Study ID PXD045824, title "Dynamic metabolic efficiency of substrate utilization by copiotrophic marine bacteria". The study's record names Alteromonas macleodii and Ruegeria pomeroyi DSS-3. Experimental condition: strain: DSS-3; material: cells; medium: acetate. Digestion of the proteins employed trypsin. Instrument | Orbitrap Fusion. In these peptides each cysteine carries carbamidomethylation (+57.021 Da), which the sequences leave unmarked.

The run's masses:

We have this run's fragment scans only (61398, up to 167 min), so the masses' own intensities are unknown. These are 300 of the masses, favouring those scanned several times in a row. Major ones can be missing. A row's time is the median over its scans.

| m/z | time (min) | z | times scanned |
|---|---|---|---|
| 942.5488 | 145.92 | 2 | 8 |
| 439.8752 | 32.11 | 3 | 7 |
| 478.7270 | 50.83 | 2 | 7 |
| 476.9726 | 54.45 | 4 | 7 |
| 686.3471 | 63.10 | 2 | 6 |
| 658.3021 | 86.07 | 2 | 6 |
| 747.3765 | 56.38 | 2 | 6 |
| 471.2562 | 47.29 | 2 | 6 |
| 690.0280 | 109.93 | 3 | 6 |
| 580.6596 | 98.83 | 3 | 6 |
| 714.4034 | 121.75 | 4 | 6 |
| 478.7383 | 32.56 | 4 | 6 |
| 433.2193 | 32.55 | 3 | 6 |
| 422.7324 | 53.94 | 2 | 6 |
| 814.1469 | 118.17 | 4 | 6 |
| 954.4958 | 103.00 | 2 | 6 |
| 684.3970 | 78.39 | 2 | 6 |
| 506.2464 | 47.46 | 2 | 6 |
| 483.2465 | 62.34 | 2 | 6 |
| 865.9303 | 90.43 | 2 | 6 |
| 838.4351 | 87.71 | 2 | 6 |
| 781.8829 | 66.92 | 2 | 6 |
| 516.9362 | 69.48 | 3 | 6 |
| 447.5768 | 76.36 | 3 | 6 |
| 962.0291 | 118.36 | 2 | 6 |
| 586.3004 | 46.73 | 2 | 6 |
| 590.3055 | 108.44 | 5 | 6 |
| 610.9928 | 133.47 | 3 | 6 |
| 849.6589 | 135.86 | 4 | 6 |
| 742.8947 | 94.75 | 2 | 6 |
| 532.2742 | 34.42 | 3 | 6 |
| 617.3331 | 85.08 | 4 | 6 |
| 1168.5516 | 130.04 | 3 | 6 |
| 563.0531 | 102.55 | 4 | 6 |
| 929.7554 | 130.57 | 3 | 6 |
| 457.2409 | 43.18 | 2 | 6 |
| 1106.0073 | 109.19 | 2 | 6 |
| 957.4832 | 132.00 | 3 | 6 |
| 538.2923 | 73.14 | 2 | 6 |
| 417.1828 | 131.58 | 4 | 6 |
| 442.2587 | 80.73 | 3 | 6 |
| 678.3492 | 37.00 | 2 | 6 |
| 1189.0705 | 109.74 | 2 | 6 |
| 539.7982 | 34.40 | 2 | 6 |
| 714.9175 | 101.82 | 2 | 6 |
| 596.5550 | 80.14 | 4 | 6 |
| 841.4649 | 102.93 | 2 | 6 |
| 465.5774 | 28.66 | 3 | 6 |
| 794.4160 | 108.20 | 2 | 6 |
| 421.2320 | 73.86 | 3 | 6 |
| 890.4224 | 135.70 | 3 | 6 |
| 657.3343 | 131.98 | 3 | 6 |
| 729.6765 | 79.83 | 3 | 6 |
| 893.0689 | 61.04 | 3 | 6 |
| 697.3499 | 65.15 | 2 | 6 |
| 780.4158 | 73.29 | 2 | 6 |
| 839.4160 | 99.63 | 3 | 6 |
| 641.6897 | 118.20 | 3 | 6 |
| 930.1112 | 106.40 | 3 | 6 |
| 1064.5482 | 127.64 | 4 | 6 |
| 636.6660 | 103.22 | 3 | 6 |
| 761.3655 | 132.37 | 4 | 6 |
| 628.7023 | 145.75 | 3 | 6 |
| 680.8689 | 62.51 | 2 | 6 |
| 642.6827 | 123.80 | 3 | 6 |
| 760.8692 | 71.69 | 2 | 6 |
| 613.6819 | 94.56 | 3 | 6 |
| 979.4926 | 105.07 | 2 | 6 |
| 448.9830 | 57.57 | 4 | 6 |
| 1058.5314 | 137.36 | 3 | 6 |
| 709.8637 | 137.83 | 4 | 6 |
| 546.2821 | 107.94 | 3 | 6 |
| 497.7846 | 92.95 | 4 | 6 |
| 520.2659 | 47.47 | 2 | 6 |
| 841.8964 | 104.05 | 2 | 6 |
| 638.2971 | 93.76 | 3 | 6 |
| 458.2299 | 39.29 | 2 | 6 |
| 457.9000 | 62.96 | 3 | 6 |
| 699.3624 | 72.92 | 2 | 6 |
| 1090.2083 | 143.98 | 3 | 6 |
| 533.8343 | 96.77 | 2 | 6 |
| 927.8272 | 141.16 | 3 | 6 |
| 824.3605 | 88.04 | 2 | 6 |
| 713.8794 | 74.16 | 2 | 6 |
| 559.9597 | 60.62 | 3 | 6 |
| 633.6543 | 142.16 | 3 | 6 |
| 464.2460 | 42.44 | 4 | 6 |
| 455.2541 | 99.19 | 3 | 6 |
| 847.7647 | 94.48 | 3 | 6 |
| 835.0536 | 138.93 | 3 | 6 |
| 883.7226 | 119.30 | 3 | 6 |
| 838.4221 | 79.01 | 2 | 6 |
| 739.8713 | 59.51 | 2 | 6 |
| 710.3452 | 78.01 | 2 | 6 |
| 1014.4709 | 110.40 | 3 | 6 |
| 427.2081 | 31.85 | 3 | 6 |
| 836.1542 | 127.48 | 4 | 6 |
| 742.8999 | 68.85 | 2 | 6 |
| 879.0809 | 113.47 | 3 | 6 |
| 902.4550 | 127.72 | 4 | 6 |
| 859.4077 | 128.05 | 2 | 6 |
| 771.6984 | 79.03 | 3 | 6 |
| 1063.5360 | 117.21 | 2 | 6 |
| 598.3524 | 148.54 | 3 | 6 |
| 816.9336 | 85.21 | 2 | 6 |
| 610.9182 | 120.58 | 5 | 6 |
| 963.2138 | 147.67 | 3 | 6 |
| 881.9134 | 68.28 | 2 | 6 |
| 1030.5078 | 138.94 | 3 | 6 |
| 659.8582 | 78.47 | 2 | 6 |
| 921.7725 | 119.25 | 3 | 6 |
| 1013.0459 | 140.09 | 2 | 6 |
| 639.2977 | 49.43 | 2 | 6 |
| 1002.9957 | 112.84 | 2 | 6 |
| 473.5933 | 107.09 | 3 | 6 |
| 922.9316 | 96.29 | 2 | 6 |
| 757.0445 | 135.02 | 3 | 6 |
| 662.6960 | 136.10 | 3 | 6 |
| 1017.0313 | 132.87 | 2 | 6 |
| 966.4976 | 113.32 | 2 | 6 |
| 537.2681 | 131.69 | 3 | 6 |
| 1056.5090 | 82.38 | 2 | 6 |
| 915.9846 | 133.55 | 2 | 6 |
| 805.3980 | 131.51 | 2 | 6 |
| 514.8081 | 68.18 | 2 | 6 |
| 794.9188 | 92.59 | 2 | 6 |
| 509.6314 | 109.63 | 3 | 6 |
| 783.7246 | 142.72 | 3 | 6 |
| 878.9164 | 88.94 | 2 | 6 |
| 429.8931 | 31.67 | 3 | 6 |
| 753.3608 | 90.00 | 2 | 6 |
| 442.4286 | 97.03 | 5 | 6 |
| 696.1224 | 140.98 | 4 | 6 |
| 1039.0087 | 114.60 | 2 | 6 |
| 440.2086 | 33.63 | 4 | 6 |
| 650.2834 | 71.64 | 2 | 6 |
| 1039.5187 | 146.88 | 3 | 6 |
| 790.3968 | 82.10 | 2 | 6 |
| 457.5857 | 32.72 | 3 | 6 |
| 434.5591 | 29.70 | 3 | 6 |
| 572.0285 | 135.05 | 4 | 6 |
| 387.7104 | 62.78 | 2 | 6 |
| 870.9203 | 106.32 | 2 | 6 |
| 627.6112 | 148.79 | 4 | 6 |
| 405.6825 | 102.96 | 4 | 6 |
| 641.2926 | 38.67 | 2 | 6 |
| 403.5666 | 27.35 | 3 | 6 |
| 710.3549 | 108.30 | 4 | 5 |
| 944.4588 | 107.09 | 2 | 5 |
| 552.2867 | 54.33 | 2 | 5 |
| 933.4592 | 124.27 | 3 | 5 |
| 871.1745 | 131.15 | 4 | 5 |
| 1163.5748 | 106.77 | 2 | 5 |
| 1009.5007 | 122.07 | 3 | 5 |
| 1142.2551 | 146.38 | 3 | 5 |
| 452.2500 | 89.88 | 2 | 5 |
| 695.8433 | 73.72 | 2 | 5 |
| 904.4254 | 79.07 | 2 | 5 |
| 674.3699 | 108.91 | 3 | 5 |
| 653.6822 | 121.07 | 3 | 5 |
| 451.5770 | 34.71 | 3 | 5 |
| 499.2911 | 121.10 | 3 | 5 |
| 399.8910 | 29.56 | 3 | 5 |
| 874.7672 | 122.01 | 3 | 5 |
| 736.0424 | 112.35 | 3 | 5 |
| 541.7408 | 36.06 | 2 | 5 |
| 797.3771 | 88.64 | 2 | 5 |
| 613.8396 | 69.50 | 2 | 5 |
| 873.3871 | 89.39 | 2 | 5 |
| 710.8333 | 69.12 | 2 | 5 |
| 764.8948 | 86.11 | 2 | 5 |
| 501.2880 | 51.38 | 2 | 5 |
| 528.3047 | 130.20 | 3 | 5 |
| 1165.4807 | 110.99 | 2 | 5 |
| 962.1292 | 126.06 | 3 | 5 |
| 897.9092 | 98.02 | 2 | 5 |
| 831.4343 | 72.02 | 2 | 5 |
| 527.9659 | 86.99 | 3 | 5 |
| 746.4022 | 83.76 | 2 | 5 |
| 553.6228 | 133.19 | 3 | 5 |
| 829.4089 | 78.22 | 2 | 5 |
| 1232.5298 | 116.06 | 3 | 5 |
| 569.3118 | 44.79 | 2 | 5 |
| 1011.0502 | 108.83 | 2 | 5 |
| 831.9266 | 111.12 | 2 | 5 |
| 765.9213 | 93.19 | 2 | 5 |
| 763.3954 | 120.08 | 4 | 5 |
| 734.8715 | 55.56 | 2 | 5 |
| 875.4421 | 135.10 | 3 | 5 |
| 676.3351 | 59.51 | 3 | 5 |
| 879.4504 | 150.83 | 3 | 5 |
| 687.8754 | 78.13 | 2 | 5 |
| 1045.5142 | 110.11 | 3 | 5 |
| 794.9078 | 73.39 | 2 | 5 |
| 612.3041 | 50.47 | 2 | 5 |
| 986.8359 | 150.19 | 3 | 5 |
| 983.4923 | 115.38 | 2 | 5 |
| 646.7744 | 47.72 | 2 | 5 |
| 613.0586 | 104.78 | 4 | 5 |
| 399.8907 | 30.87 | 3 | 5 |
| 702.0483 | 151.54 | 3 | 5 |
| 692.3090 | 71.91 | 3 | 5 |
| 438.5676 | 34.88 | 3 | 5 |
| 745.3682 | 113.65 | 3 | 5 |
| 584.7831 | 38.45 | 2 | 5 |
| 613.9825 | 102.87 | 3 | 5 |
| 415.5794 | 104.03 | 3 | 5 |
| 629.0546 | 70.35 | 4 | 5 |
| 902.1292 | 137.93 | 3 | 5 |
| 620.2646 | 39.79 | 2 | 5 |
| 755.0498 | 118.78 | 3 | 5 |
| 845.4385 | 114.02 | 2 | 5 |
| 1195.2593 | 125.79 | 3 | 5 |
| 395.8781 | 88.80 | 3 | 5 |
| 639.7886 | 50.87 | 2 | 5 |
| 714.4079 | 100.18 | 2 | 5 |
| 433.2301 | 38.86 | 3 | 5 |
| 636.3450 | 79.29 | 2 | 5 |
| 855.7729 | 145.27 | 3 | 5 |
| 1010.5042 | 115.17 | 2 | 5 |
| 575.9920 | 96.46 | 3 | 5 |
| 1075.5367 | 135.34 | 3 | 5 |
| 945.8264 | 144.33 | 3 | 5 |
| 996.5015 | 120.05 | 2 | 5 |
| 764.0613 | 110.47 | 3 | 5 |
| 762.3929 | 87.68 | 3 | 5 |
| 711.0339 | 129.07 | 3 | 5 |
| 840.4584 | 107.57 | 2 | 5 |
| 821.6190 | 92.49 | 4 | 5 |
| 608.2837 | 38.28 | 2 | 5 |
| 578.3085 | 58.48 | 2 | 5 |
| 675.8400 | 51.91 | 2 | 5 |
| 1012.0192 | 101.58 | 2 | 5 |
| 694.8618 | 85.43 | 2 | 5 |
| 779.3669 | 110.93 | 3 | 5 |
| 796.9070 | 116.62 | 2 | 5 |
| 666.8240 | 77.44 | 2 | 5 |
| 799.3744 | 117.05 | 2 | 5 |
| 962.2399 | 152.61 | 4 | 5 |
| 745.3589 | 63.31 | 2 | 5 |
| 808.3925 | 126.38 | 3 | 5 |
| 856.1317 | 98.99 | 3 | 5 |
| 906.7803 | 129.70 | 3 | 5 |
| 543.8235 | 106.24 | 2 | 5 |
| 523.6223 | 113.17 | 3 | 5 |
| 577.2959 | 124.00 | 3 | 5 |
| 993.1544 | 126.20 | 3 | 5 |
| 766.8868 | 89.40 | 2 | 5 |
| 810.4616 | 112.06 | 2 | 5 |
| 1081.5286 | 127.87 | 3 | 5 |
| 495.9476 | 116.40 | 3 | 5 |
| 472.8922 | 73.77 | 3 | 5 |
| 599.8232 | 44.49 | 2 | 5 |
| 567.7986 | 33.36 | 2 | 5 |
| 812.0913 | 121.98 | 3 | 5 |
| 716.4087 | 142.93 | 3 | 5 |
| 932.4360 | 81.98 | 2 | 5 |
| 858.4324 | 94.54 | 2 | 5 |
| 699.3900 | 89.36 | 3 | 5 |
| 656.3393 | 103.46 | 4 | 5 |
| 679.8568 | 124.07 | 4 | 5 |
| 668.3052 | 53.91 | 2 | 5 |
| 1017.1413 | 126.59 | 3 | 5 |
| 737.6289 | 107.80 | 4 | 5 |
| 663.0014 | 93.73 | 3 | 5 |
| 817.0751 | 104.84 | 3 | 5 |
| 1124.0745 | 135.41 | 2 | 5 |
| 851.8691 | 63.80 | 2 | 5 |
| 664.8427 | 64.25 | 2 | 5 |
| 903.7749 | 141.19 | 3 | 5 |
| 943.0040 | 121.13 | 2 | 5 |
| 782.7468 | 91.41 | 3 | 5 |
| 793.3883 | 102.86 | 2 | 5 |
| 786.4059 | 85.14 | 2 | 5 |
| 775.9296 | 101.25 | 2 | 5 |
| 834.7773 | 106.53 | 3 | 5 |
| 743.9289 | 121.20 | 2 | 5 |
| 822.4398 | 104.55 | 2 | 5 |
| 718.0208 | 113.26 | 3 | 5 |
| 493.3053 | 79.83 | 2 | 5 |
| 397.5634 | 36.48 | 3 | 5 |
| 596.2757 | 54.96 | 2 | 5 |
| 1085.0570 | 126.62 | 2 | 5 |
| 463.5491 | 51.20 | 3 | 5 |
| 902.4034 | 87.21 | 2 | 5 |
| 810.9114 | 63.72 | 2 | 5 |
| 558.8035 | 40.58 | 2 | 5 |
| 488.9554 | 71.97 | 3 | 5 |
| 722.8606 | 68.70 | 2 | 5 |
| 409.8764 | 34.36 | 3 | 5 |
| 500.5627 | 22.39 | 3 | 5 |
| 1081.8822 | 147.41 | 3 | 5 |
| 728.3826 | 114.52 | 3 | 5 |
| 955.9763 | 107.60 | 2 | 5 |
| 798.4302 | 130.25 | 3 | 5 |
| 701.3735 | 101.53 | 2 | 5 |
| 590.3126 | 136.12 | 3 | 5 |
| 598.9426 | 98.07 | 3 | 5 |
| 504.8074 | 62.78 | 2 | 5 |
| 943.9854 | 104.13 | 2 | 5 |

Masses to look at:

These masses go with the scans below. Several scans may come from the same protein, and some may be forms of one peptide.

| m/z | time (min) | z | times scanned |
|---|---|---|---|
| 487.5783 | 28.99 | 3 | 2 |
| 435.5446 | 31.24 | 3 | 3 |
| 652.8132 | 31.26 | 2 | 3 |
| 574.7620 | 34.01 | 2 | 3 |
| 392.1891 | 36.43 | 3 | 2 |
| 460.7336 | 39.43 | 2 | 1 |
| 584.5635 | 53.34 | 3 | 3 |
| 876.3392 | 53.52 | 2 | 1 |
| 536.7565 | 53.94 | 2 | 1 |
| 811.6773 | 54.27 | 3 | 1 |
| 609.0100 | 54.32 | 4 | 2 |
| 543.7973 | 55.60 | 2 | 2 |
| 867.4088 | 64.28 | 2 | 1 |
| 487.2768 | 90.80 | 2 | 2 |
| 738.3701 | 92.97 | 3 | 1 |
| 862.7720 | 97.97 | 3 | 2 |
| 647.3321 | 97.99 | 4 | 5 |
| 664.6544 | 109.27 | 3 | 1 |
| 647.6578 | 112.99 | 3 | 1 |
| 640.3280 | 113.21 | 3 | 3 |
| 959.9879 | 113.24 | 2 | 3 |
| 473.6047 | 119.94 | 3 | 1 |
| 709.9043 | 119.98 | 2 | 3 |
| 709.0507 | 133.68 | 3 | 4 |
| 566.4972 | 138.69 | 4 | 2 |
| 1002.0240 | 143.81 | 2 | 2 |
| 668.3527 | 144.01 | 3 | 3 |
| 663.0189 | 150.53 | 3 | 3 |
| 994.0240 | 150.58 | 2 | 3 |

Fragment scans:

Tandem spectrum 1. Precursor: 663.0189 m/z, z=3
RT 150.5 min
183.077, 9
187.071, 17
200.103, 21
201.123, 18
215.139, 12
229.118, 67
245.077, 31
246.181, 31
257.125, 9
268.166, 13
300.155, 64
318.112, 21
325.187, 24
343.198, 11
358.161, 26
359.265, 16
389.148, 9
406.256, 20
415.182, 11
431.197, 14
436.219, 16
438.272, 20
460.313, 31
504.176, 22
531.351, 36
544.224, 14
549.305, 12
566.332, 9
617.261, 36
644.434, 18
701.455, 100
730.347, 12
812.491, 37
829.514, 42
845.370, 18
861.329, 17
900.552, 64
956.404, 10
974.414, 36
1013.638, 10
Plausible peptides:
  IDAMGEIDEIAQGLATIVK | 0.99
Protein: Adenylate kinase (adk-2, Q5LSF6)
Marked peaks:
mz,ion
187.07,internal DA
200.10,internal AQ
201.12,a2
215.14,internal TI
229.12,b2
245.08,internal DE
246.18,y2
257.13,internal AQG
300.16,b3
318.11,internal DAM
343.20,internal GLAT
358.16,internal EID
359.27,y3
389.15,internal AMGE
406.26,y8-H2O++
415.18,internal GEID
431.20,b4
460.31,y4
531.35,y5
617.26,b6
644.43,y6
701.46,y7
730.35,b7
812.49,y8-NH3
829.51,y8
845.37,b8
900.55,y9
956.40,b9-H2O
974.41,b9
1013.64,y10

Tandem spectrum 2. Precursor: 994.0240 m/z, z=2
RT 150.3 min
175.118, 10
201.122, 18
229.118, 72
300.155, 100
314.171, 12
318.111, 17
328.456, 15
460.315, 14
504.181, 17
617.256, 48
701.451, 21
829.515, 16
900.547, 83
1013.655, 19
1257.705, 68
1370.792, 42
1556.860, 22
The same neutral mass as scan 1, at another charge and at about the same time. Shared peaks include scan 1's b2, b3, b6, y4, y7, y8, y9 and y10.
Plausible peptides:
  IDAMGEIDEIAQGLATIVK | 0.99
Protein: Adenylate kinase (adk-2, Q5LSF6)
Marked peaks:
mz,ion
201.12,a2
229.12,b2
300.16,b3
314.17,internal EIA
318.11,internal DAM
460.32,y4
617.26,b6
701.45,y7
829.52,y8
900.55,y9
1013.66,y10
1257.71,y12
1370.79,y13
1556.86,y15

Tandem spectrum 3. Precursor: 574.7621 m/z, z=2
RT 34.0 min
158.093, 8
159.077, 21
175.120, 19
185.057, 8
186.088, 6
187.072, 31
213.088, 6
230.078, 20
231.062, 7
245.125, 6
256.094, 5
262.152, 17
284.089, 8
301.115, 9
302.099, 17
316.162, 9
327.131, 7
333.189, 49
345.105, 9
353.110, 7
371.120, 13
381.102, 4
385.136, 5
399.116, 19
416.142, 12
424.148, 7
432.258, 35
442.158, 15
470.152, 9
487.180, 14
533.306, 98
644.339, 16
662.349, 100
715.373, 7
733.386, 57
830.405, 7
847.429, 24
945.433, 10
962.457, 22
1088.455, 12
Plausible peptides:
  ADDNAETVASR | 0.99
Protein: Adenylate kinase (adk-2, Q5LSF6)
Marked peaks:
mz,ion
158.09,y1-NH3
159.08,a2
175.12,y1
186.09,internal NA
187.07,b2
230.08,internal DN
231.06,internal DD
245.13,y2-NH3
262.15,y2
284.09,b3-H2O
301.12,internal DNA
302.10,b3
316.16,y3-NH3
333.19,y3
345.11,internal DDN
399.12,b4-NH3
416.14,b4
432.26,y4
470.15,b5-NH3
487.18,b5
533.31,y5
644.34,y6-H2O
662.35,y6
715.37,y7-H2O
733.39,y7
830.41,y8-NH3
847.43,y8
945.43,y9-NH3
962.46,y9

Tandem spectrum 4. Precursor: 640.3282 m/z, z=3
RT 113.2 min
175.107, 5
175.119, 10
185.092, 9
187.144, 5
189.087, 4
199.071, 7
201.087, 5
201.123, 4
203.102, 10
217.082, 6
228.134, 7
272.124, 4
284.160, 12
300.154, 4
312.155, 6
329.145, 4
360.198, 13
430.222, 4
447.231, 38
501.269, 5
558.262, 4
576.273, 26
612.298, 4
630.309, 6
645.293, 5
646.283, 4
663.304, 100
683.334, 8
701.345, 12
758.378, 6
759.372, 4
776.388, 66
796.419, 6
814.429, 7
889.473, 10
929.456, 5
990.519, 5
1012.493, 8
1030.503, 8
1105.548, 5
Plausible peptides:
  TTVQAEALDTLLSESGQR | 0.99
Protein: Adenylate kinase (adk-2, Q5LSF6)
Marked peaks:
mz,ion
175.11,a2
175.12,y1
185.09,b2-H2O
189.09,internal DT-CO
199.07,internal DT-H2O
201.09,internal AE
201.12,internal TV
203.10,b2
217.08,internal DT
228.13,internal VQ
272.12,internal AEA
284.16,b3-H2O
300.15,internal ALD
329.15,internal QAE
360.20,y3
447.23,y4
501.27,b5
558.26,y5-H2O
576.27,y5
612.30,b6-H2O
630.31,b6
645.29,y6-H2O
646.28,y6-NH3
663.30,y6
683.33,b7-H2O
701.35,b7
758.38,y7-H2O
776.39,y7
796.42,b8-H2O
814.43,b8
889.47,y8
929.46,b9
990.52,y9
1012.49,b10-H2O
1030.50,b10
1105.55,y10

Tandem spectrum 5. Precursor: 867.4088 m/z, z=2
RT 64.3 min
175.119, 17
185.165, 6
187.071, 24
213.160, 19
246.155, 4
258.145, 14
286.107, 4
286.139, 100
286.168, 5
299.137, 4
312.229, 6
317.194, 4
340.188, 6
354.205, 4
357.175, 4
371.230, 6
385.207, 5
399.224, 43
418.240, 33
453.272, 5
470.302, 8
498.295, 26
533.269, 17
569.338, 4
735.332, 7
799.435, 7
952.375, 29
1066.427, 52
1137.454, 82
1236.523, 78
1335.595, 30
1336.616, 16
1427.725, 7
Plausible peptides:
  GEVLVVANGCSDDTAAR | 0.99
Protein: Glycosyl transferase, group 2 family protein (SPO0843, Q5LV59)
Marked peaks:
mz,ion
175.12,y1
185.17,internal VL-CO
187.07,b2
213.16,internal VL
246.16,y2
258.15,a3
286.14,b3
312.23,internal VLV
317.19,y3
371.23,a4
399.22,b4
418.24,y4
498.30,b5
533.27,y5
735.33,y7
952.38,y9
1066.43,y10
1137.45,y11
1236.52,y12
1335.60,y13

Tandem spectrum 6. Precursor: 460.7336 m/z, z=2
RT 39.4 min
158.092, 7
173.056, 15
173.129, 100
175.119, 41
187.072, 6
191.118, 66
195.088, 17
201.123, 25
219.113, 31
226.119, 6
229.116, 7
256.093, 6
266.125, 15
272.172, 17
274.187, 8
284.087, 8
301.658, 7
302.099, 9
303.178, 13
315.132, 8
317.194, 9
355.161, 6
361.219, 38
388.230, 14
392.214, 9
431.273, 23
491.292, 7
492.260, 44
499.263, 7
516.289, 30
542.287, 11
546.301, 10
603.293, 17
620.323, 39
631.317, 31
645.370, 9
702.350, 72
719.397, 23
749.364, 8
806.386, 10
Plausible peptides:
  AFADQAAAR | 0.99
Protein: Glycosyl transferase, group 2 family protein (SPO0843, Q5LV59)
Marked peaks:
mz,ion
158.09,y1-NH3
175.12,y1
191.12,a2
219.11,b2
315.13,internal ADQ
317.19,y3
388.23,y4
499.26,y5-NH3
516.29,y5
631.32,y6
702.35,y7

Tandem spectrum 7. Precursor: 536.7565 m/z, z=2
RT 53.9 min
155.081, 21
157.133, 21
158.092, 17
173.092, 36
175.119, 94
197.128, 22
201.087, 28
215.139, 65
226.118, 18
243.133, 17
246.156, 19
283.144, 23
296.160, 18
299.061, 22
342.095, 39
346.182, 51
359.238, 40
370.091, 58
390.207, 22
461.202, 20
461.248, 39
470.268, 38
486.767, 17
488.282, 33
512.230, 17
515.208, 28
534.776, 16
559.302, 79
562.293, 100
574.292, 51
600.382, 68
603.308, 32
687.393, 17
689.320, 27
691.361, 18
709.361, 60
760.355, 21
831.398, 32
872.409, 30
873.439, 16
Plausible peptides:
  EAYFTASQR | 0.99
Protein: Oligopeptide ABC transporter, permease protein (SPO0704, Q5LVJ7)
Marked peaks:
mz,ion
158.09,y1-NH3
173.09,a2
175.12,y1
201.09,b2
346.18,y6-H2O++
390.21,y3
461.25,y4
562.29,y5
709.36,y6

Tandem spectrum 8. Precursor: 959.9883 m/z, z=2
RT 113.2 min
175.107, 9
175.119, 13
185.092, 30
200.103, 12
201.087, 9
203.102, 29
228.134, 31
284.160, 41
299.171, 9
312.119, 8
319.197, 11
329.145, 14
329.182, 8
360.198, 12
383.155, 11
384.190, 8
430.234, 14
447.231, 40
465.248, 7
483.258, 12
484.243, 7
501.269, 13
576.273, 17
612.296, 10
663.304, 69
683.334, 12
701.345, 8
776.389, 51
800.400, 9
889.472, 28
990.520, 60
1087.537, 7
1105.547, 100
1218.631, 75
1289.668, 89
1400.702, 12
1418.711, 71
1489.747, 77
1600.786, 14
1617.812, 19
The same neutral mass as scan 4, in a different charge state and at about the same time. Shared peaks include that scan's y3, y4, y5, y6, y7, y8, y9 and y10.
Plausible peptides:
  TTVQAEALDTLLSESGQR | 0.99
Protein: Adenylate kinase (adk-2, Q5LSF6)
Marked peaks:
mz,ion
175.11,a2
175.12,y1
185.09,b2-H2O
200.10,internal QA
201.09,internal AE
203.10,b2
228.13,internal VQ
284.16,b3-H2O
299.17,internal VQA
329.15,internal QAE
329.18,internal TVQ
360.20,y3
447.23,y4
483.26,b5-H2O
484.24,b5-NH3
501.27,b5
576.27,y5
612.30,b6-H2O
663.30,y6
683.33,b7-H2O
701.35,b7
776.39,y7
800.40,y15-H2O++
889.47,y8
990.52,y9
1087.54,y10-H2O
1105.55,y10
1218.63,y11
1289.67,y12
1400.70,y13-H2O
1418.71,y13
1489.75,y14
1600.79,y15-NH3
1617.81,y15

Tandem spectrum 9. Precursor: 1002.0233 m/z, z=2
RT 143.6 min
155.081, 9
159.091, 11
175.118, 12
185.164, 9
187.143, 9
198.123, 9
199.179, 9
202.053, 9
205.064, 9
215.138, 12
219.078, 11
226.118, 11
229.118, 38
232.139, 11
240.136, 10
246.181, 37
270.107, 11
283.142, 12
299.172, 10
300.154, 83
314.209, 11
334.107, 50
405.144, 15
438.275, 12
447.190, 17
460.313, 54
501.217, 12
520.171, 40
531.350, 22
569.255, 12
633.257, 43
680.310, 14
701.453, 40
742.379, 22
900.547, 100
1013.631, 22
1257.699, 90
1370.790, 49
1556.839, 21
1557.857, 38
Against scan 1, the neutral mass is about 16.00 Da heavier. Shared peaks include scan 1's b2, b3, y2, y4, y5, y7, y9 and y10. Moved by the same mass: scan 1's b4 to 447.19, b6 to 633.26.
Plausible peptides:
  IDAM(+15.99)GEIDEIAQGLATIVK | 0.99
Protein: Adenylate kinase (adk-2, Q5LSF6)
Marked peaks:
mz,ion
187.14,internal TI-CO
205.06,internal M(+15.99)G
215.14,internal TI
219.08,internal AM(+15.99)
229.12,b2
246.18,y2
299.17,internal QGL
300.15,b3
314.21,internal TIV
334.11,internal DAM(+15.99)
405.14,internal AM(+15.99)GE
447.19,b4
460.31,y4
531.35,y5
569.26,b6-CH4SO
633.26,b6
701.45,y7
900.55,y9
1013.63,y10
1257.70,y12
1370.79,y13
1556.84,y15

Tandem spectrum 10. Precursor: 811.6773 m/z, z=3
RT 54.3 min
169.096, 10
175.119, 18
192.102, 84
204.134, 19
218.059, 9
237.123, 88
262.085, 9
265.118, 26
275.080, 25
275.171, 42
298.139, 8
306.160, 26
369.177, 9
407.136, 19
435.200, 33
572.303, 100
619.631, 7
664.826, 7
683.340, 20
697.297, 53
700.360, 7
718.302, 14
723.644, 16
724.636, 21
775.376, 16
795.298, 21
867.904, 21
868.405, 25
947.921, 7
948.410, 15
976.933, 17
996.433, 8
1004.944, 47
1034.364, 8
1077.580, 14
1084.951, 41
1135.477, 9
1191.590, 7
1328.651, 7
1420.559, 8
Plausible peptides:
  YTCGGCGEGYHDTFKQPAEAGK | 0.99
Protein: Adenylate kinase (adk-2, Q5LSF6)
Marked peaks:
mz,ion
169.10,internal PA
204.13,y2
218.06,internal CG
237.12,a2
262.09,internal TC
265.12,b2
275.08,internal CGG
275.17,y3
298.14,internal PAE
369.18,internal PAEA
407.14,b3-H2O
572.30,y6
664.83,y12++
683.34,y7-NH3
700.36,y7
723.64,y20+++
867.90,y16++
868.41,y16++ isotope
947.92,y17++
996.43,y19-NH3++
1004.94,y19++
1084.95,y20++
1135.48,y21++
1191.59,y11
1328.65,y12

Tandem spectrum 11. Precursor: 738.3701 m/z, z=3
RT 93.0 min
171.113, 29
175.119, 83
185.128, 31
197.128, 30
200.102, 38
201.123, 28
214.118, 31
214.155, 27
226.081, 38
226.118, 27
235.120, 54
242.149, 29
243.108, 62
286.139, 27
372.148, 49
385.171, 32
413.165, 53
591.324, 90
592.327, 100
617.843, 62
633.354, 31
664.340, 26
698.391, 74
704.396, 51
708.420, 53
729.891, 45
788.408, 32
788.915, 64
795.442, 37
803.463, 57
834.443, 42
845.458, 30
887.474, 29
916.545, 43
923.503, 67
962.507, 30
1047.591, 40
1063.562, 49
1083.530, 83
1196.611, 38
Plausible peptides:
  NQEYVLAAQLCGASPSHVIR | 0.90
Protein: Oligopeptide ABC transporter, permease protein (SPO0704, Q5LVJ7)
Marked peaks:
mz,ion
175.12,y1
226.08,b2-NH3
243.11,b2
372.15,b3
708.42,y6
795.44,y7
923.50,y9
1083.53,y10
1196.61,y11

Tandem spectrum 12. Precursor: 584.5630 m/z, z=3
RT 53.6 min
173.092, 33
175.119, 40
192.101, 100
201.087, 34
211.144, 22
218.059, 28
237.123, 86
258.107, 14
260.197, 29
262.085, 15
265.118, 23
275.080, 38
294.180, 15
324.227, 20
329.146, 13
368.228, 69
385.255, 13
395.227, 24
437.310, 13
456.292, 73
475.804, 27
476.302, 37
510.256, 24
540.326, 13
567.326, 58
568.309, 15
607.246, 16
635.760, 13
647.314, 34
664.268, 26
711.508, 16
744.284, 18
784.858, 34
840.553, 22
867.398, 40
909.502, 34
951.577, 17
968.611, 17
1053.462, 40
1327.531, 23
Compared with scan 10, this peptide measures about 681.34 Da lighter. Shared peaks include scan 10's b2. Moved by the same mass, divided by the ion's charge: that scan's y11 to 510.26 (y4 here), y12 to 647.31 (y5 here), y17++ to 607.25 (y10++ here), y19++ to 664.27 (y12++ here), y20++ to 744.28 (y13++ here).
Plausible peptides:
  YTCGGCGEGYHDTFK | 0.99
Protein: Adenylate kinase (adk-2, Q5LSF6)
Marked peaks:
mz,ion
237.12,a2
265.12,b2
275.08,internal CGG
294.18,y2
395.23,y3
510.26,y4
607.25,y10++
635.76,y11++
647.31,y5
664.27,y12++
744.28,y13++
867.40,y7
1053.46,y9
1327.53,y12

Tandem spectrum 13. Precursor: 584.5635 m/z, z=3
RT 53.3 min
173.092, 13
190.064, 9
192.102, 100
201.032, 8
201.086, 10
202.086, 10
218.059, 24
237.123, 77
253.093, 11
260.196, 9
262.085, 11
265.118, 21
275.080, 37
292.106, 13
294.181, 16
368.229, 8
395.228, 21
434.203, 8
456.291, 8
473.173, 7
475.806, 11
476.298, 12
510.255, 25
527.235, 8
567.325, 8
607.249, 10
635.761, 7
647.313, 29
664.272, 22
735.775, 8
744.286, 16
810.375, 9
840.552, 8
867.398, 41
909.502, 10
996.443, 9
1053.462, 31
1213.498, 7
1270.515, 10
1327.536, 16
The same precursor as scan 12 and at about the same time. The peaks in common include scan 12's y5, y7, y9, y10++, y11++, y12, y12++ and y13++.
Plausible peptides:
  YTCGGCGEGYHDTFK | 0.99
Protein: Adenylate kinase (adk-2, Q5LSF6)
Marked peaks:
mz,ion
190.06,internal CG-CO
218.06,internal CG
237.12,a2
253.09,internal HD
262.09,internal TC
265.12,b2
275.08,internal CGG
294.18,y2
395.23,y3
434.20,y7++
510.26,y4
527.24,y9++
607.25,y10++
635.76,y11++
647.31,y5
664.27,y12++
735.78,y13-NH3++
744.29,y13++
810.38,y6
867.40,y7
996.44,y8
1053.46,y9
1213.50,y10
1270.52,y11
1327.54,y12

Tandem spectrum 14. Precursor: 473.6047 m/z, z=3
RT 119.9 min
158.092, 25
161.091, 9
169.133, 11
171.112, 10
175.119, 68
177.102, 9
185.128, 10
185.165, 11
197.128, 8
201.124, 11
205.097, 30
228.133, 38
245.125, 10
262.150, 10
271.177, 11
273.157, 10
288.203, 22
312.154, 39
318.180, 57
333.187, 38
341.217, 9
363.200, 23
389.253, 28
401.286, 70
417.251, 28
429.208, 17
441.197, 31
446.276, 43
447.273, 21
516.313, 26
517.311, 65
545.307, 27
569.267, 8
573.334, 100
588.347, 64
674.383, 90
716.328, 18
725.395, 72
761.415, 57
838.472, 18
Plausible peptides:
  FGLVQLSTGDLLR | 0.99
Protein: Adenylate kinase (adk-2, Q5LSF6)
Marked peaks:
mz,ion
158.09,y1-NH3
171.11,internal GL
175.12,y1
177.10,a2
201.12,internal LS
205.10,b2
228.13,internal VQ
271.18,y2-NH3
288.20,y2
318.18,b3
341.22,internal LVQ
389.25,a4
401.29,y3
417.25,b4
516.31,y4
545.31,b5
573.33,y5
674.38,y6
761.42,y7
Probably mixed in: QFPVDEIAALASR, charge 3, m/z 472.92; its peaks: y2 262.15, y3 333.19, y5 517.31, y6 588.35, b6 716.33

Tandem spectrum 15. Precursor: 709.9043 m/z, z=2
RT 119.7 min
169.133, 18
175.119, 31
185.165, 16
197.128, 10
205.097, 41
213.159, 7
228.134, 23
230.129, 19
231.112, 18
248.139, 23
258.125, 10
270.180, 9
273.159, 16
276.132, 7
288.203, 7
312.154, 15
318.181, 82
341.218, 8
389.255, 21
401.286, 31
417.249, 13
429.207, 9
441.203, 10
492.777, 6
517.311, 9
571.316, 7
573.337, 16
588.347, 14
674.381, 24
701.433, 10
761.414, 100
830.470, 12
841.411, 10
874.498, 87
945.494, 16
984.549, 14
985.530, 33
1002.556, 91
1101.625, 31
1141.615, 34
The same neutral mass as scan 14, in a different charge state and at about the same time. The peaks in common include that scan's b3, b4, y1, y2, y3, y5, y6 and y7.
Plausible peptides:
  FGLVQLSTGDLLR | 0.99
Protein: Adenylate kinase (adk-2, Q5LSF6)
Marked peaks:
mz,ion
175.12,y1
185.17,internal LV-CO
205.10,b2
213.16,internal LV
228.13,internal VQ
270.18,internal GLV
288.20,y2
318.18,b3
341.22,internal LVQ
389.26,a4
401.29,y3
417.25,b4
492.78,y9-H2O++
573.34,y5
674.38,y6
761.41,y7
874.50,y8
984.55,y9-H2O
985.53,y9-NH3
1002.56,y9
1101.63,y10

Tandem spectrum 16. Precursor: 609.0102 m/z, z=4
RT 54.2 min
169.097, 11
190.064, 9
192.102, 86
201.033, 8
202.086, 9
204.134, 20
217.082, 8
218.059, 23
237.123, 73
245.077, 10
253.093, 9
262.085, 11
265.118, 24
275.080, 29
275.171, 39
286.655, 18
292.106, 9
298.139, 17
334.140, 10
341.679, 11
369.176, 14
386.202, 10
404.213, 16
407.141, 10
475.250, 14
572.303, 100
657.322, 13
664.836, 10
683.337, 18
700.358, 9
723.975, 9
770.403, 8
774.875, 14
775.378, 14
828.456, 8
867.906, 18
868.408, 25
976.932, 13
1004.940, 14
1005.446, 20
The same neutral mass as scan 10, in a different charge state and at about the same time. The peaks in common include scan 10's b2, y2, y3, y6, y7, y12++, y16++ and y19++.
Plausible peptides:
  YTCGGCGEGYHDTFKQPAEAGK | 0.99
Protein: Adenylate kinase (adk-2, Q5LSF6)
Marked peaks:
mz,ion
169.10,internal PA
190.06,internal CG-CO
204.13,y2
217.08,internal DT
218.06,internal CG
237.12,a2
253.09,internal HD
262.09,internal TC
265.12,b2
275.08,internal CGG
275.17,y3
286.66,y6++
298.14,internal PAE
341.68,y7-H2O++
369.18,internal PAEA
386.20,y4-H2O
404.21,y4
407.14,b3-H2O
475.25,y5
572.30,y6
664.84,y12++
683.34,y7-NH3
700.36,y7
774.88,y14++
775.38,y14++ isotope
828.46,y8
867.91,y16++
868.41,y16++ isotope
1004.94,y19++
1005.45,y19++ isotope

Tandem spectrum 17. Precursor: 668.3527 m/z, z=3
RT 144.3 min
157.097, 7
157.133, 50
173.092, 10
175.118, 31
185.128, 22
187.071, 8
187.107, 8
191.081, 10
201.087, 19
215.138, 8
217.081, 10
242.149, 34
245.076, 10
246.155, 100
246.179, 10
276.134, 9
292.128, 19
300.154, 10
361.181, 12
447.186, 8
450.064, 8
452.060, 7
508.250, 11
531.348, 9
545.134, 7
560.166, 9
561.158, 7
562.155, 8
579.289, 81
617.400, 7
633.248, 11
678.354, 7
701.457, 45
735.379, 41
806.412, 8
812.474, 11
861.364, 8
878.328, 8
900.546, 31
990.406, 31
The same neutral mass as scan 9, at another charge. Shared peaks include that scan's b3, b4, b6, y2, y5, y7 and y9.
Plausible peptides:
  IDAM(+15.99)GEIDEIAQGLATIVK | 0.98
Protein: Adenylate kinase (adk-2, Q5LSF6)
Marked peaks:
mz,ion
242.15,internal GLA
246.18,y2
300.15,b3
447.19,b4
531.35,y5
633.25,b6
701.46,y7
812.47,y8-NH3
861.36,b8
900.55,y9
990.41,b9

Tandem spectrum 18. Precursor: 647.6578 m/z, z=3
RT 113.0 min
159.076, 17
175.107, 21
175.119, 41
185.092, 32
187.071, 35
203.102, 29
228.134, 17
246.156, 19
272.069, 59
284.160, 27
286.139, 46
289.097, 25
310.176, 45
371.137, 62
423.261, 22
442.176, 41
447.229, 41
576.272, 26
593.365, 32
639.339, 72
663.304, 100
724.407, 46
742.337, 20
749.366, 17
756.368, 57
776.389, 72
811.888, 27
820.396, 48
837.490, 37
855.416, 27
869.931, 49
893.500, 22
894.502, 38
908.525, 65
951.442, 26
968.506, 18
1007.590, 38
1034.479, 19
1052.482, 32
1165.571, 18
Against scan 4, the neutral mass is about 21.99 Da heavier. Recurring here: that scan's b2, y1, y4, y5, y6 and y7. Moved by the same mass: scan 4's b9 to 951.44, b10 to 1052.48.
Plausible peptides:
  TTVQAEALDTLLSESGQR, carrying a sodium ion in place of a proton (+21.982 Da) at an undetermined site | 0.90
Protein: Adenylate kinase (adk-2, Q5LSF6)
Marked peaks:
mz,ion
175.11,a2
175.12,y1
185.09,b2-H2O
203.10,b2
228.13,internal VQ
284.16,b3-H2O
447.23,y4
576.27,y5
663.30,y6
756.37,y14++
776.39,y7
811.89,y15-NH3++
820.40,y15++
869.93,y16++
951.44,b9
1034.48,b10-H2O
1052.48,b10
1165.57,b11

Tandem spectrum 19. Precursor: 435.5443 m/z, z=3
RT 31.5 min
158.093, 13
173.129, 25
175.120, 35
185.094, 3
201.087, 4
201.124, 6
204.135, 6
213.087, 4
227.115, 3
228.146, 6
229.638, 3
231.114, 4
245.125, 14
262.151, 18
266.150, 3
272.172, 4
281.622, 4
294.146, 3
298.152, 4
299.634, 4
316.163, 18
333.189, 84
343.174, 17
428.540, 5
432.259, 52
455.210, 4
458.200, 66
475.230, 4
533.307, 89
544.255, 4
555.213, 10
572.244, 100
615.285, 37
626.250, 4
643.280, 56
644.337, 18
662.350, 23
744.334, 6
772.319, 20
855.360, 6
Relative to scan 3, the neutral mass is about 156.10 Da heavier. The peaks in common include scan 3's y1, y2, y3, y4, y5 and y6. Moved by the same mass: that scan's b2 to 343.17 (b3 here), b3 to 458.20 (b4 here), b4 to 572.24 (b5 here), b5 to 643.28 (b6 here).
Plausible peptides:
  RADDNAETVASR | 0.99
Protein: Adenylate kinase (adk-2, Q5LSF6)
Marked peaks:
mz,ion
158.09,y1-NH3
173.13,internal TV-CO
175.12,y1
201.09,internal AE
201.12,internal TV
228.15,b2
245.13,y2-NH3
262.15,y2
316.16,y3-NH3
333.19,y3
343.17,b3
432.26,y4
458.20,b4
533.31,y5
555.21,b5-NH3
572.24,b5
615.29,a6
626.25,b6-NH3
643.28,b6
644.34,y6-H2O
662.35,y6
744.33,a7
772.32,b7
855.36,b8-H2O

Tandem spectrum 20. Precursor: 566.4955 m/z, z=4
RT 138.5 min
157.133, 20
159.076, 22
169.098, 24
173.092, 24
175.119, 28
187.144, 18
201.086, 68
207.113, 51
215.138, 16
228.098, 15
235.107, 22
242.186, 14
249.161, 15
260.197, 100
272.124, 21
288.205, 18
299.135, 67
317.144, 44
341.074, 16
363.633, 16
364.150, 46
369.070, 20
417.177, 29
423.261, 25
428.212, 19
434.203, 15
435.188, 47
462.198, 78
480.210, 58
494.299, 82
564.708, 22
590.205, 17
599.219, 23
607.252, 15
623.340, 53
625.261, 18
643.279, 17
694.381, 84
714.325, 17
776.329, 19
Plausible peptides: unidentified

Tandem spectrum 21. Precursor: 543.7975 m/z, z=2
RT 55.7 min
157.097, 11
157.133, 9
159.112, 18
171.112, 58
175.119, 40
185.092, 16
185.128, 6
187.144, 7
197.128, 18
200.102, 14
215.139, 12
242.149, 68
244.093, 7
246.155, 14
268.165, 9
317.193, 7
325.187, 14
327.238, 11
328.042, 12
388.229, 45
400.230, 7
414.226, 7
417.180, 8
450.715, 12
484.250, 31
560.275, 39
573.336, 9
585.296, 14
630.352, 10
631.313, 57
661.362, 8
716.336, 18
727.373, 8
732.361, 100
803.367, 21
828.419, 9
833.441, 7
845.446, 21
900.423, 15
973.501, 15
Plausible peptides:
  LGALTAGDAAAR | 0.99
Protein: Glycosyl transferase, group 2 family protein (SPO0843, Q5LV59)
Marked peaks:
mz,ion
157.13,internal AL-CO
171.11,b2
175.12,y1
185.13,internal AL
187.14,internal LT-CO
197.13,internal LT-H2O
215.14,internal LT
242.15,b3
244.09,internal AGD
246.16,y2
317.19,y3
388.23,y4
560.28,y6
631.31,y7
732.36,y8
828.42,y9-NH3
845.45,y9
973.50,y11

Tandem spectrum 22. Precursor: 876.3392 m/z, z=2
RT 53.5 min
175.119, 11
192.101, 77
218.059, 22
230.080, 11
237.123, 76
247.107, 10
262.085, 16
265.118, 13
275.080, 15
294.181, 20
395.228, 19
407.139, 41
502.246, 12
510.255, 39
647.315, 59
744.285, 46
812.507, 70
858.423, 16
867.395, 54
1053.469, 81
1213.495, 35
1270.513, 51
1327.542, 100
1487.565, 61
Same neutral mass as scan 12, in a different charge state and at about the same time. Recurring here: that scan's y2, y3, y4, y5, y7, y9, y12 and y13++.
Plausible peptides:
  YTCGGCGEGYHDTFK | 0.99
Protein: Adenylate kinase (adk-2, Q5LSF6)
Marked peaks:
mz,ion
218.06,internal CG
237.12,a2
247.11,b2-H2O
262.09,internal TC
265.12,b2
275.08,internal CGG
294.18,y2
395.23,y3
407.14,b3-H2O
510.26,y4
647.32,y5
744.29,y13++
867.40,y7
1053.47,y9
1213.50,y10
1270.51,y11
1327.54,y12
1487.57,y13

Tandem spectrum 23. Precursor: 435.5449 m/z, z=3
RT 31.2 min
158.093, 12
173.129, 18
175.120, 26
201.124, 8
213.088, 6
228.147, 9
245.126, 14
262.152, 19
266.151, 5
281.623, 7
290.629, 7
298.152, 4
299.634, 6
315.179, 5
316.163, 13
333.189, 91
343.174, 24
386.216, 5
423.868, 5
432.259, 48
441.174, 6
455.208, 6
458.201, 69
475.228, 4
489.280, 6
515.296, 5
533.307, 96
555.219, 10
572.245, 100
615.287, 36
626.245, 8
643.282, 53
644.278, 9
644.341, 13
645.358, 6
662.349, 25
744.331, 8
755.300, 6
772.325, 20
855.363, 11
Same precursor as scan 19 and at about the same time. Shared peaks include that scan's b6, b7, y1, y2, y3, y4, y5 and y6.
Plausible peptides:
  RADDNAETVASR | 0.99
Protein: Adenylate kinase (adk-2, Q5LSF6)
Marked peaks:
mz,ion
158.09,y1-NH3
173.13,internal TV-CO
175.12,y1
201.12,internal TV
228.15,b2
245.13,y2-NH3
262.15,y2
315.18,a3
316.16,y3-NH3
333.19,y3
343.17,b3
432.26,y4
441.17,b4-NH3
458.20,b4
515.30,y5-H2O
533.31,y5
555.22,b5-NH3
572.25,b5
615.29,a6
643.28,b6
644.34,y6-H2O
662.35,y6
744.33,a7
755.30,b7-NH3
772.33,b7
855.36,b8-H2O

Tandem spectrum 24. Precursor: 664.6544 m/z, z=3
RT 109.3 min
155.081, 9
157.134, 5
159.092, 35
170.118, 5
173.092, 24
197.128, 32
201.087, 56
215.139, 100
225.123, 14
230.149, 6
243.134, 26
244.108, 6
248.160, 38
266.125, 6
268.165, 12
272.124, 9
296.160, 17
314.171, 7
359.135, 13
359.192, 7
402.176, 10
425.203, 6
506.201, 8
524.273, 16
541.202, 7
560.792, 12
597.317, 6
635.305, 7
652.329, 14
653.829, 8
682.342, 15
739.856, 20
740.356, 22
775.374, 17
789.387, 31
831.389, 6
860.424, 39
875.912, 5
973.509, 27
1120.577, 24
Plausible peptides: unknown

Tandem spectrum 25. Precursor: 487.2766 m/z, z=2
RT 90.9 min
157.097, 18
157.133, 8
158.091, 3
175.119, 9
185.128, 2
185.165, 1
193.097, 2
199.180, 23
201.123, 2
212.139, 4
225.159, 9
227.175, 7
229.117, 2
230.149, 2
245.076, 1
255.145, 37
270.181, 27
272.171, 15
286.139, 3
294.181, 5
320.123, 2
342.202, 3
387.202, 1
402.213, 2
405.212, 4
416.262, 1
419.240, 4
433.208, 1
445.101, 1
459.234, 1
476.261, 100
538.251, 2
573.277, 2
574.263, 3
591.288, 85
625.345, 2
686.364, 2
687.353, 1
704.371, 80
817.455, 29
Plausible peptides:
  GVILDGFPR | 0.99
Protein: Adenylate kinase (adk-2, Q5LSF6)
Marked peaks:
mz,ion
157.10,b2
158.09,y1-NH3
175.12,y1
199.18,internal IL-CO
201.12,internal LD-CO
227.18,internal IL
229.12,internal LD
255.15,y2-NH3
270.18,b3
272.17,y2
286.14,internal LDG
320.12,internal DGF
342.20,internal ILD
402.21,y3-NH3
419.24,y3
433.21,internal LDGF
459.23,y4-NH3
476.26,y4
573.28,y5-H2O
574.26,y5-NH3
591.29,y5
686.36,y6-H2O
704.37,y6
817.46,y7

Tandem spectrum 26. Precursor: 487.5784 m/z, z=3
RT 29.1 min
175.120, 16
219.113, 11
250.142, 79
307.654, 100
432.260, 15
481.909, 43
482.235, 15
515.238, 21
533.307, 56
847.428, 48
Against scan 23, this peptide measures about 156.10 Da heavier. Recurring here: scan 23's y1, y4 and y5.
Plausible peptides:
  RRADDNAETVASR | 0.90
Protein: Adenylate kinase (adk-2, Q5LSF6)
Marked peaks:
mz,ion
175.12,y1
250.14,b4++
307.65,b5++
432.26,y4
481.91,p-NH3+++
515.24,b9++
533.31,y5
847.43,y8

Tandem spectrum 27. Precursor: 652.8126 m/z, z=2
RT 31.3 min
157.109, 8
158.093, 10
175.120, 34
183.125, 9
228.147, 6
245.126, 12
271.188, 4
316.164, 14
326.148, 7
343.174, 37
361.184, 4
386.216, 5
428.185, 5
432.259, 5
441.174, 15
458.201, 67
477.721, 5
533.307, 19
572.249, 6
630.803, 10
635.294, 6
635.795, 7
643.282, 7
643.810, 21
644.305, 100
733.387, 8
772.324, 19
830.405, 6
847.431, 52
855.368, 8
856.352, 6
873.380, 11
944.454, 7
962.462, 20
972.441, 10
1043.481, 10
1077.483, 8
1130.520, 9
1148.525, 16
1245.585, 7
The same neutral mass as scan 19, in a different charge state and at about the same time. Recurring here: that scan's b3, b4, b5, b6, b7, y1, y4 and y5.
Plausible peptides:
  RADDNAETVASR | 0.99
Protein: Adenylate kinase (adk-2, Q5LSF6)
Marked peaks:
mz,ion
157.11,y1-H2O
158.09,y1-NH3
175.12,y1
228.15,b2
245.13,y2-NH3
316.16,y3-NH3
326.15,b3-NH3
343.17,b3
428.19,b8-H2O++
432.26,y4
441.17,b4-NH3
458.20,b4
477.72,b9-H2O++
533.31,y5
572.25,b5
643.28,b6
643.81,p-H2O++
644.31,p-NH3++
733.39,y7
772.32,b7
830.41,y8-NH3
847.43,y8
855.37,b8-H2O
856.35,b8-NH3
873.38,b8
944.45,y9-H2O
962.46,y9
972.44,b9
1043.48,b10
1077.48,y10
1130.52,b11
1148.53,y11

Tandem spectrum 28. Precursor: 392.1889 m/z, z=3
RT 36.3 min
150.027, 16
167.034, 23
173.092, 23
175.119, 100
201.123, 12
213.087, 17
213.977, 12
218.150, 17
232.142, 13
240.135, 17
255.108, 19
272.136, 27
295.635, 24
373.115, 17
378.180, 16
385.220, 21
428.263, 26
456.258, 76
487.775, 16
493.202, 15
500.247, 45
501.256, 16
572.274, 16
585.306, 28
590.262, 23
Plausible peptides:
  DRLAEPDCAK | 0.99
Protein: Adenylate kinase (adk-2, Q5LSF6)
Marked peaks:
mz,ion
201.12,y2-NH3
213.09,internal PD
218.15,y2
255.11,b2-NH3
272.14,b2
295.64,y5++
378.18,y3
385.22,b3
428.26,a4
456.26,b4
493.20,y4
585.31,b5
590.26,y5

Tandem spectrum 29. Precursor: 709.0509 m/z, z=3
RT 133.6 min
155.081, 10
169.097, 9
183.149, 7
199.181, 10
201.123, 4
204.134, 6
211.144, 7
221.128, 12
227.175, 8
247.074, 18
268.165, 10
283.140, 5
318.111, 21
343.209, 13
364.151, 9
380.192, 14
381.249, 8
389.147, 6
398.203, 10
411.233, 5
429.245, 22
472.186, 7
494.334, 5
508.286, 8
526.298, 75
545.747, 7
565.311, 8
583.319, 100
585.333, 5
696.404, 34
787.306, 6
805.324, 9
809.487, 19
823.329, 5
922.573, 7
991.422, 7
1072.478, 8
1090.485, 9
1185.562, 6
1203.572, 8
Plausible peptides:
  MDAATMTTPAVLILLGPPGAGK | 0.99
Protein: Adenylate kinase (adk-2, Q5LSF6)
Marked peaks:
mz,ion
155.08,internal GP
169.10,internal PA
199.18,internal LI-CO
204.13,y2
227.18,internal LI
247.07,b2
268.17,internal PAV
283.14,internal PGAG
318.11,b3
380.19,internal PPGAG
381.25,internal PAVL
389.15,b4
429.25,y5
472.19,b5-H2O
494.33,internal PAVLI
526.30,y6
583.32,y7
696.40,y8
805.32,b8-H2O
809.49,y9
823.33,b8
922.57,y10
991.42,b10
1072.48,b11-H2O
1090.49,b11
1185.56,b12-H2O
1203.57,b12

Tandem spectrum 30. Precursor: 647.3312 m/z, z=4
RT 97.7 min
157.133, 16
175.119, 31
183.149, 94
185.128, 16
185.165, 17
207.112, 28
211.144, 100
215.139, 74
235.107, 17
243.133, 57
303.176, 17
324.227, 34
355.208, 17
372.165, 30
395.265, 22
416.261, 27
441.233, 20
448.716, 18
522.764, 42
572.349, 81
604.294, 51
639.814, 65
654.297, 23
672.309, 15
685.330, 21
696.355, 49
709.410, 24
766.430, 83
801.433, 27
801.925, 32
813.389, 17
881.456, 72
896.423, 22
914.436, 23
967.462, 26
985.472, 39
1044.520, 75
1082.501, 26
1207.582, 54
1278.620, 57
Plausible peptides:
  LEAYHAQTAPLIAYYDGHGVLQR | 0.99
Protein: Adenylate kinase (adk-2, Q5LSF6)
Marked peaks:
mz,ion
157.13,internal IA-CO
175.12,y1
183.15,internal PL-CO
185.13,internal IA
207.11,internal AY-CO
211.14,internal PL
215.14,a2
235.11,internal AY
243.13,b2
303.18,y2
324.23,internal PLI
355.21,y6++
372.17,internal AYH
395.27,internal APLI
416.26,y3
441.23,y8++
448.72,b8-H2O++
522.76,y9++
572.35,y5
604.29,y10++
639.81,y11++
685.33,b6
696.36,y12++
709.41,y6
766.43,y7
813.39,b7
881.46,y8
896.42,b8-H2O
914.44,b8
967.46,b9-H2O
985.47,b9
1044.52,y9
1207.58,y10
1278.62,y11

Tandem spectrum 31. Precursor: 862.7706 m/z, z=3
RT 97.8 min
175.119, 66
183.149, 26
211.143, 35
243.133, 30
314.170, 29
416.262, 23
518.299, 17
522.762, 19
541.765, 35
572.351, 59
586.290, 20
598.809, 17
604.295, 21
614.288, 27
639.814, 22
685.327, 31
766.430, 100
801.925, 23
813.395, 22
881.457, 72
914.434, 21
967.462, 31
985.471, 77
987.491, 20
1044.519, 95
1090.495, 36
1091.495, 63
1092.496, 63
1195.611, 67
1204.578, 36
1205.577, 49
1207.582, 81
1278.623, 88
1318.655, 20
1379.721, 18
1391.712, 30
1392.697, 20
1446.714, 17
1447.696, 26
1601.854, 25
The same neutral mass as scan 30, at another charge and at about the same time. Recurring here: that scan's y7, y8, y9, y9++, y10, y10++, y11 and y11++.
Plausible peptides:
  LEAYHAQTAPLIAYYDGHGVLQR | 0.99
Protein: Adenylate kinase (adk-2, Q5LSF6)
Marked peaks:
mz,ion
175.12,y1
183.15,internal PL-CO
211.14,internal PL
243.13,b2
314.17,b3
416.26,y3
522.76,y9++
541.77,b10++
572.35,y5
604.30,y10++
614.29,b5
639.81,y11++
685.33,b6
766.43,y7
813.40,b7
881.46,y8
914.43,b8
967.46,b9-H2O
985.47,b9
1044.52,y9
1195.61,b11
1207.58,y10
1278.62,y11
1379.72,b13
1391.71,y12
1601.85,y14

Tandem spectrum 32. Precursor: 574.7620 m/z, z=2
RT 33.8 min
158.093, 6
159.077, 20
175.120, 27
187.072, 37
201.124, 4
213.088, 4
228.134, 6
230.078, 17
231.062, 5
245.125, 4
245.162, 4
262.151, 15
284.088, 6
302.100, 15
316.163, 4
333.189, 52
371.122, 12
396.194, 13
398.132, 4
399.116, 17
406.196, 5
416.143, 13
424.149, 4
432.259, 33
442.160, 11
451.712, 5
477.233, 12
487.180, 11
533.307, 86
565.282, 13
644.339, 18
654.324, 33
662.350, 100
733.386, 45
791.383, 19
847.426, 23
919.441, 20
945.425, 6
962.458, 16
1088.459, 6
The same precursor as scan 3 and at about the same time. Recurring here: scan 3's y2, y3, y4, y5, y6, y7, y8 and y9.
Plausible peptides:
  ADDNAETVASR | 0.99
Protein: Adenylate kinase (adk-2, Q5LSF6)
Marked peaks:
mz,ion
158.09,y1-NH3
159.08,a2
175.12,y1
187.07,b2
201.12,internal TV
230.08,internal DN
231.06,internal DD
245.13,y2-NH3
262.15,y2
284.09,b3-H2O
302.10,b3
316.16,y3-NH3
333.19,y3
398.13,b4-H2O
399.12,b4-NH3
416.14,b4
432.26,y4
487.18,b5
533.31,y5
644.34,y6-H2O
662.35,y6
733.39,y7
847.43,y8
945.43,y9-NH3
962.46,y9
Probably mixed in: GGLQHGTGTYR, charge 2, m/z 573.79; its peaks: b3 228.13, y6 654.32, y7 791.38, y8 919.44

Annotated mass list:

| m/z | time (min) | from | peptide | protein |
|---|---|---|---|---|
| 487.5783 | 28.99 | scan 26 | RRADDNAETVASR | adk-2 |
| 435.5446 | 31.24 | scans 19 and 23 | RADDNAETVASR | adk-2 |
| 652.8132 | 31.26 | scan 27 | RADDNAETVASR | adk-2 |
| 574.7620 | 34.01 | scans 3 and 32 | ADDNAETVASR | adk-2 |
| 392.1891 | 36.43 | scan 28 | DRLAEPDCAK | adk-2 |
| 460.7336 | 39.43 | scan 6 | AFADQAAAR | Glycosyl transferase, group 2 family protein (Q5LV59) |
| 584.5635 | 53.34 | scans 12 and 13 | YTCGGCGEGYHDTFK | adk-2 |
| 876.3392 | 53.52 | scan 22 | YTCGGCGEGYHDTFK | adk-2 |
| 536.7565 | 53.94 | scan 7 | EAYFTASQR | Oligopeptide ABC transporter, permease protein (Q5LVJ7) |
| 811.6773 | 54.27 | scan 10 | YTCGGCGEGYHDTFKQPAEAGK | adk-2 |
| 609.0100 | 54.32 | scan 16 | YTCGGCGEGYHDTFKQPAEAGK | adk-2 |
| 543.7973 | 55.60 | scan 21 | LGALTAGDAAAR | Glycosyl transferase, group 2 family protein (Q5LV59) |
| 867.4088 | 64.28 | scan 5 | GEVLVVANGCSDDTAAR | Glycosyl transferase, group 2 family protein (Q5LV59) |
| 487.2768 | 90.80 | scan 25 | GVILDGFPR | adk-2 |
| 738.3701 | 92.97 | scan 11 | NQEYVLAAQLCGASPSHVIR | Oligopeptide ABC transporter, permease protein (Q5LVJ7) |
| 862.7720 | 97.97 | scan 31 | LEAYHAQTAPLIAYYDGHGVLQR | adk-2 |
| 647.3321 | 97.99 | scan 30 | LEAYHAQTAPLIAYYDGHGVLQR | adk-2 |
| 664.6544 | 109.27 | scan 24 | not assigned | - |
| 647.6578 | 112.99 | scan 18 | TTVQAEALDTLLSESGQR + a sodium ion in place of a proton (+21.982 Da) (site open) | adk-2 |
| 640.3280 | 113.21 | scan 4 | TTVQAEALDTLLSESGQR | adk-2 |
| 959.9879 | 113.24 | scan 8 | TTVQAEALDTLLSESGQR | adk-2 |
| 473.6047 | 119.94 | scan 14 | FGLVQLSTGDLLR | adk-2 |
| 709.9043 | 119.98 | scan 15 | FGLVQLSTGDLLR | adk-2 |
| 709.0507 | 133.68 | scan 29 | MDAATMTTPAVLILLGPPGAGK | adk-2 |
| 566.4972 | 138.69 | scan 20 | not assigned | - |
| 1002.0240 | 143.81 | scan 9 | IDAM(+15.99)GEIDEIAQGLATIVK | adk-2 |
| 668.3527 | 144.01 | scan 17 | IDAM(+15.99)GEIDEIAQGLATIVK | adk-2 |
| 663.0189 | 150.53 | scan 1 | IDAMGEIDEIAQGLATIVK | adk-2 |
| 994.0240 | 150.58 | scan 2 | IDAMGEIDEIAQGLATIVK | adk-2 |

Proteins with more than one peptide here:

- Scans 1, 2, 3, 4, 8, 9, 10, 12, 13, 14, 15, 16, 17, 18, 19, 22, 23, 25, 26, 27, 28, 29, 30, 31 and 32: 12 peptides of Adenylate kinase (adk-2, Q5LSF6). These scans cover residues 1-22, 33-45, 79-115, 137-158 and 169-223 of its 227 residues.
- Scans 5, 6 and 21: 3 peptides of Glycosyl transferase, group 2 family protein (SPO0843, Q5LV59). These scans cover residues 37-53, 56-64 and 79-90 of its 281 residues.
- Scans 7 and 11: 2 peptides of Oligopeptide ABC transporter, permease protein (SPO0704, Q5LVJ7). These scans cover residues 10-18 and 260-279 of its 374 residues.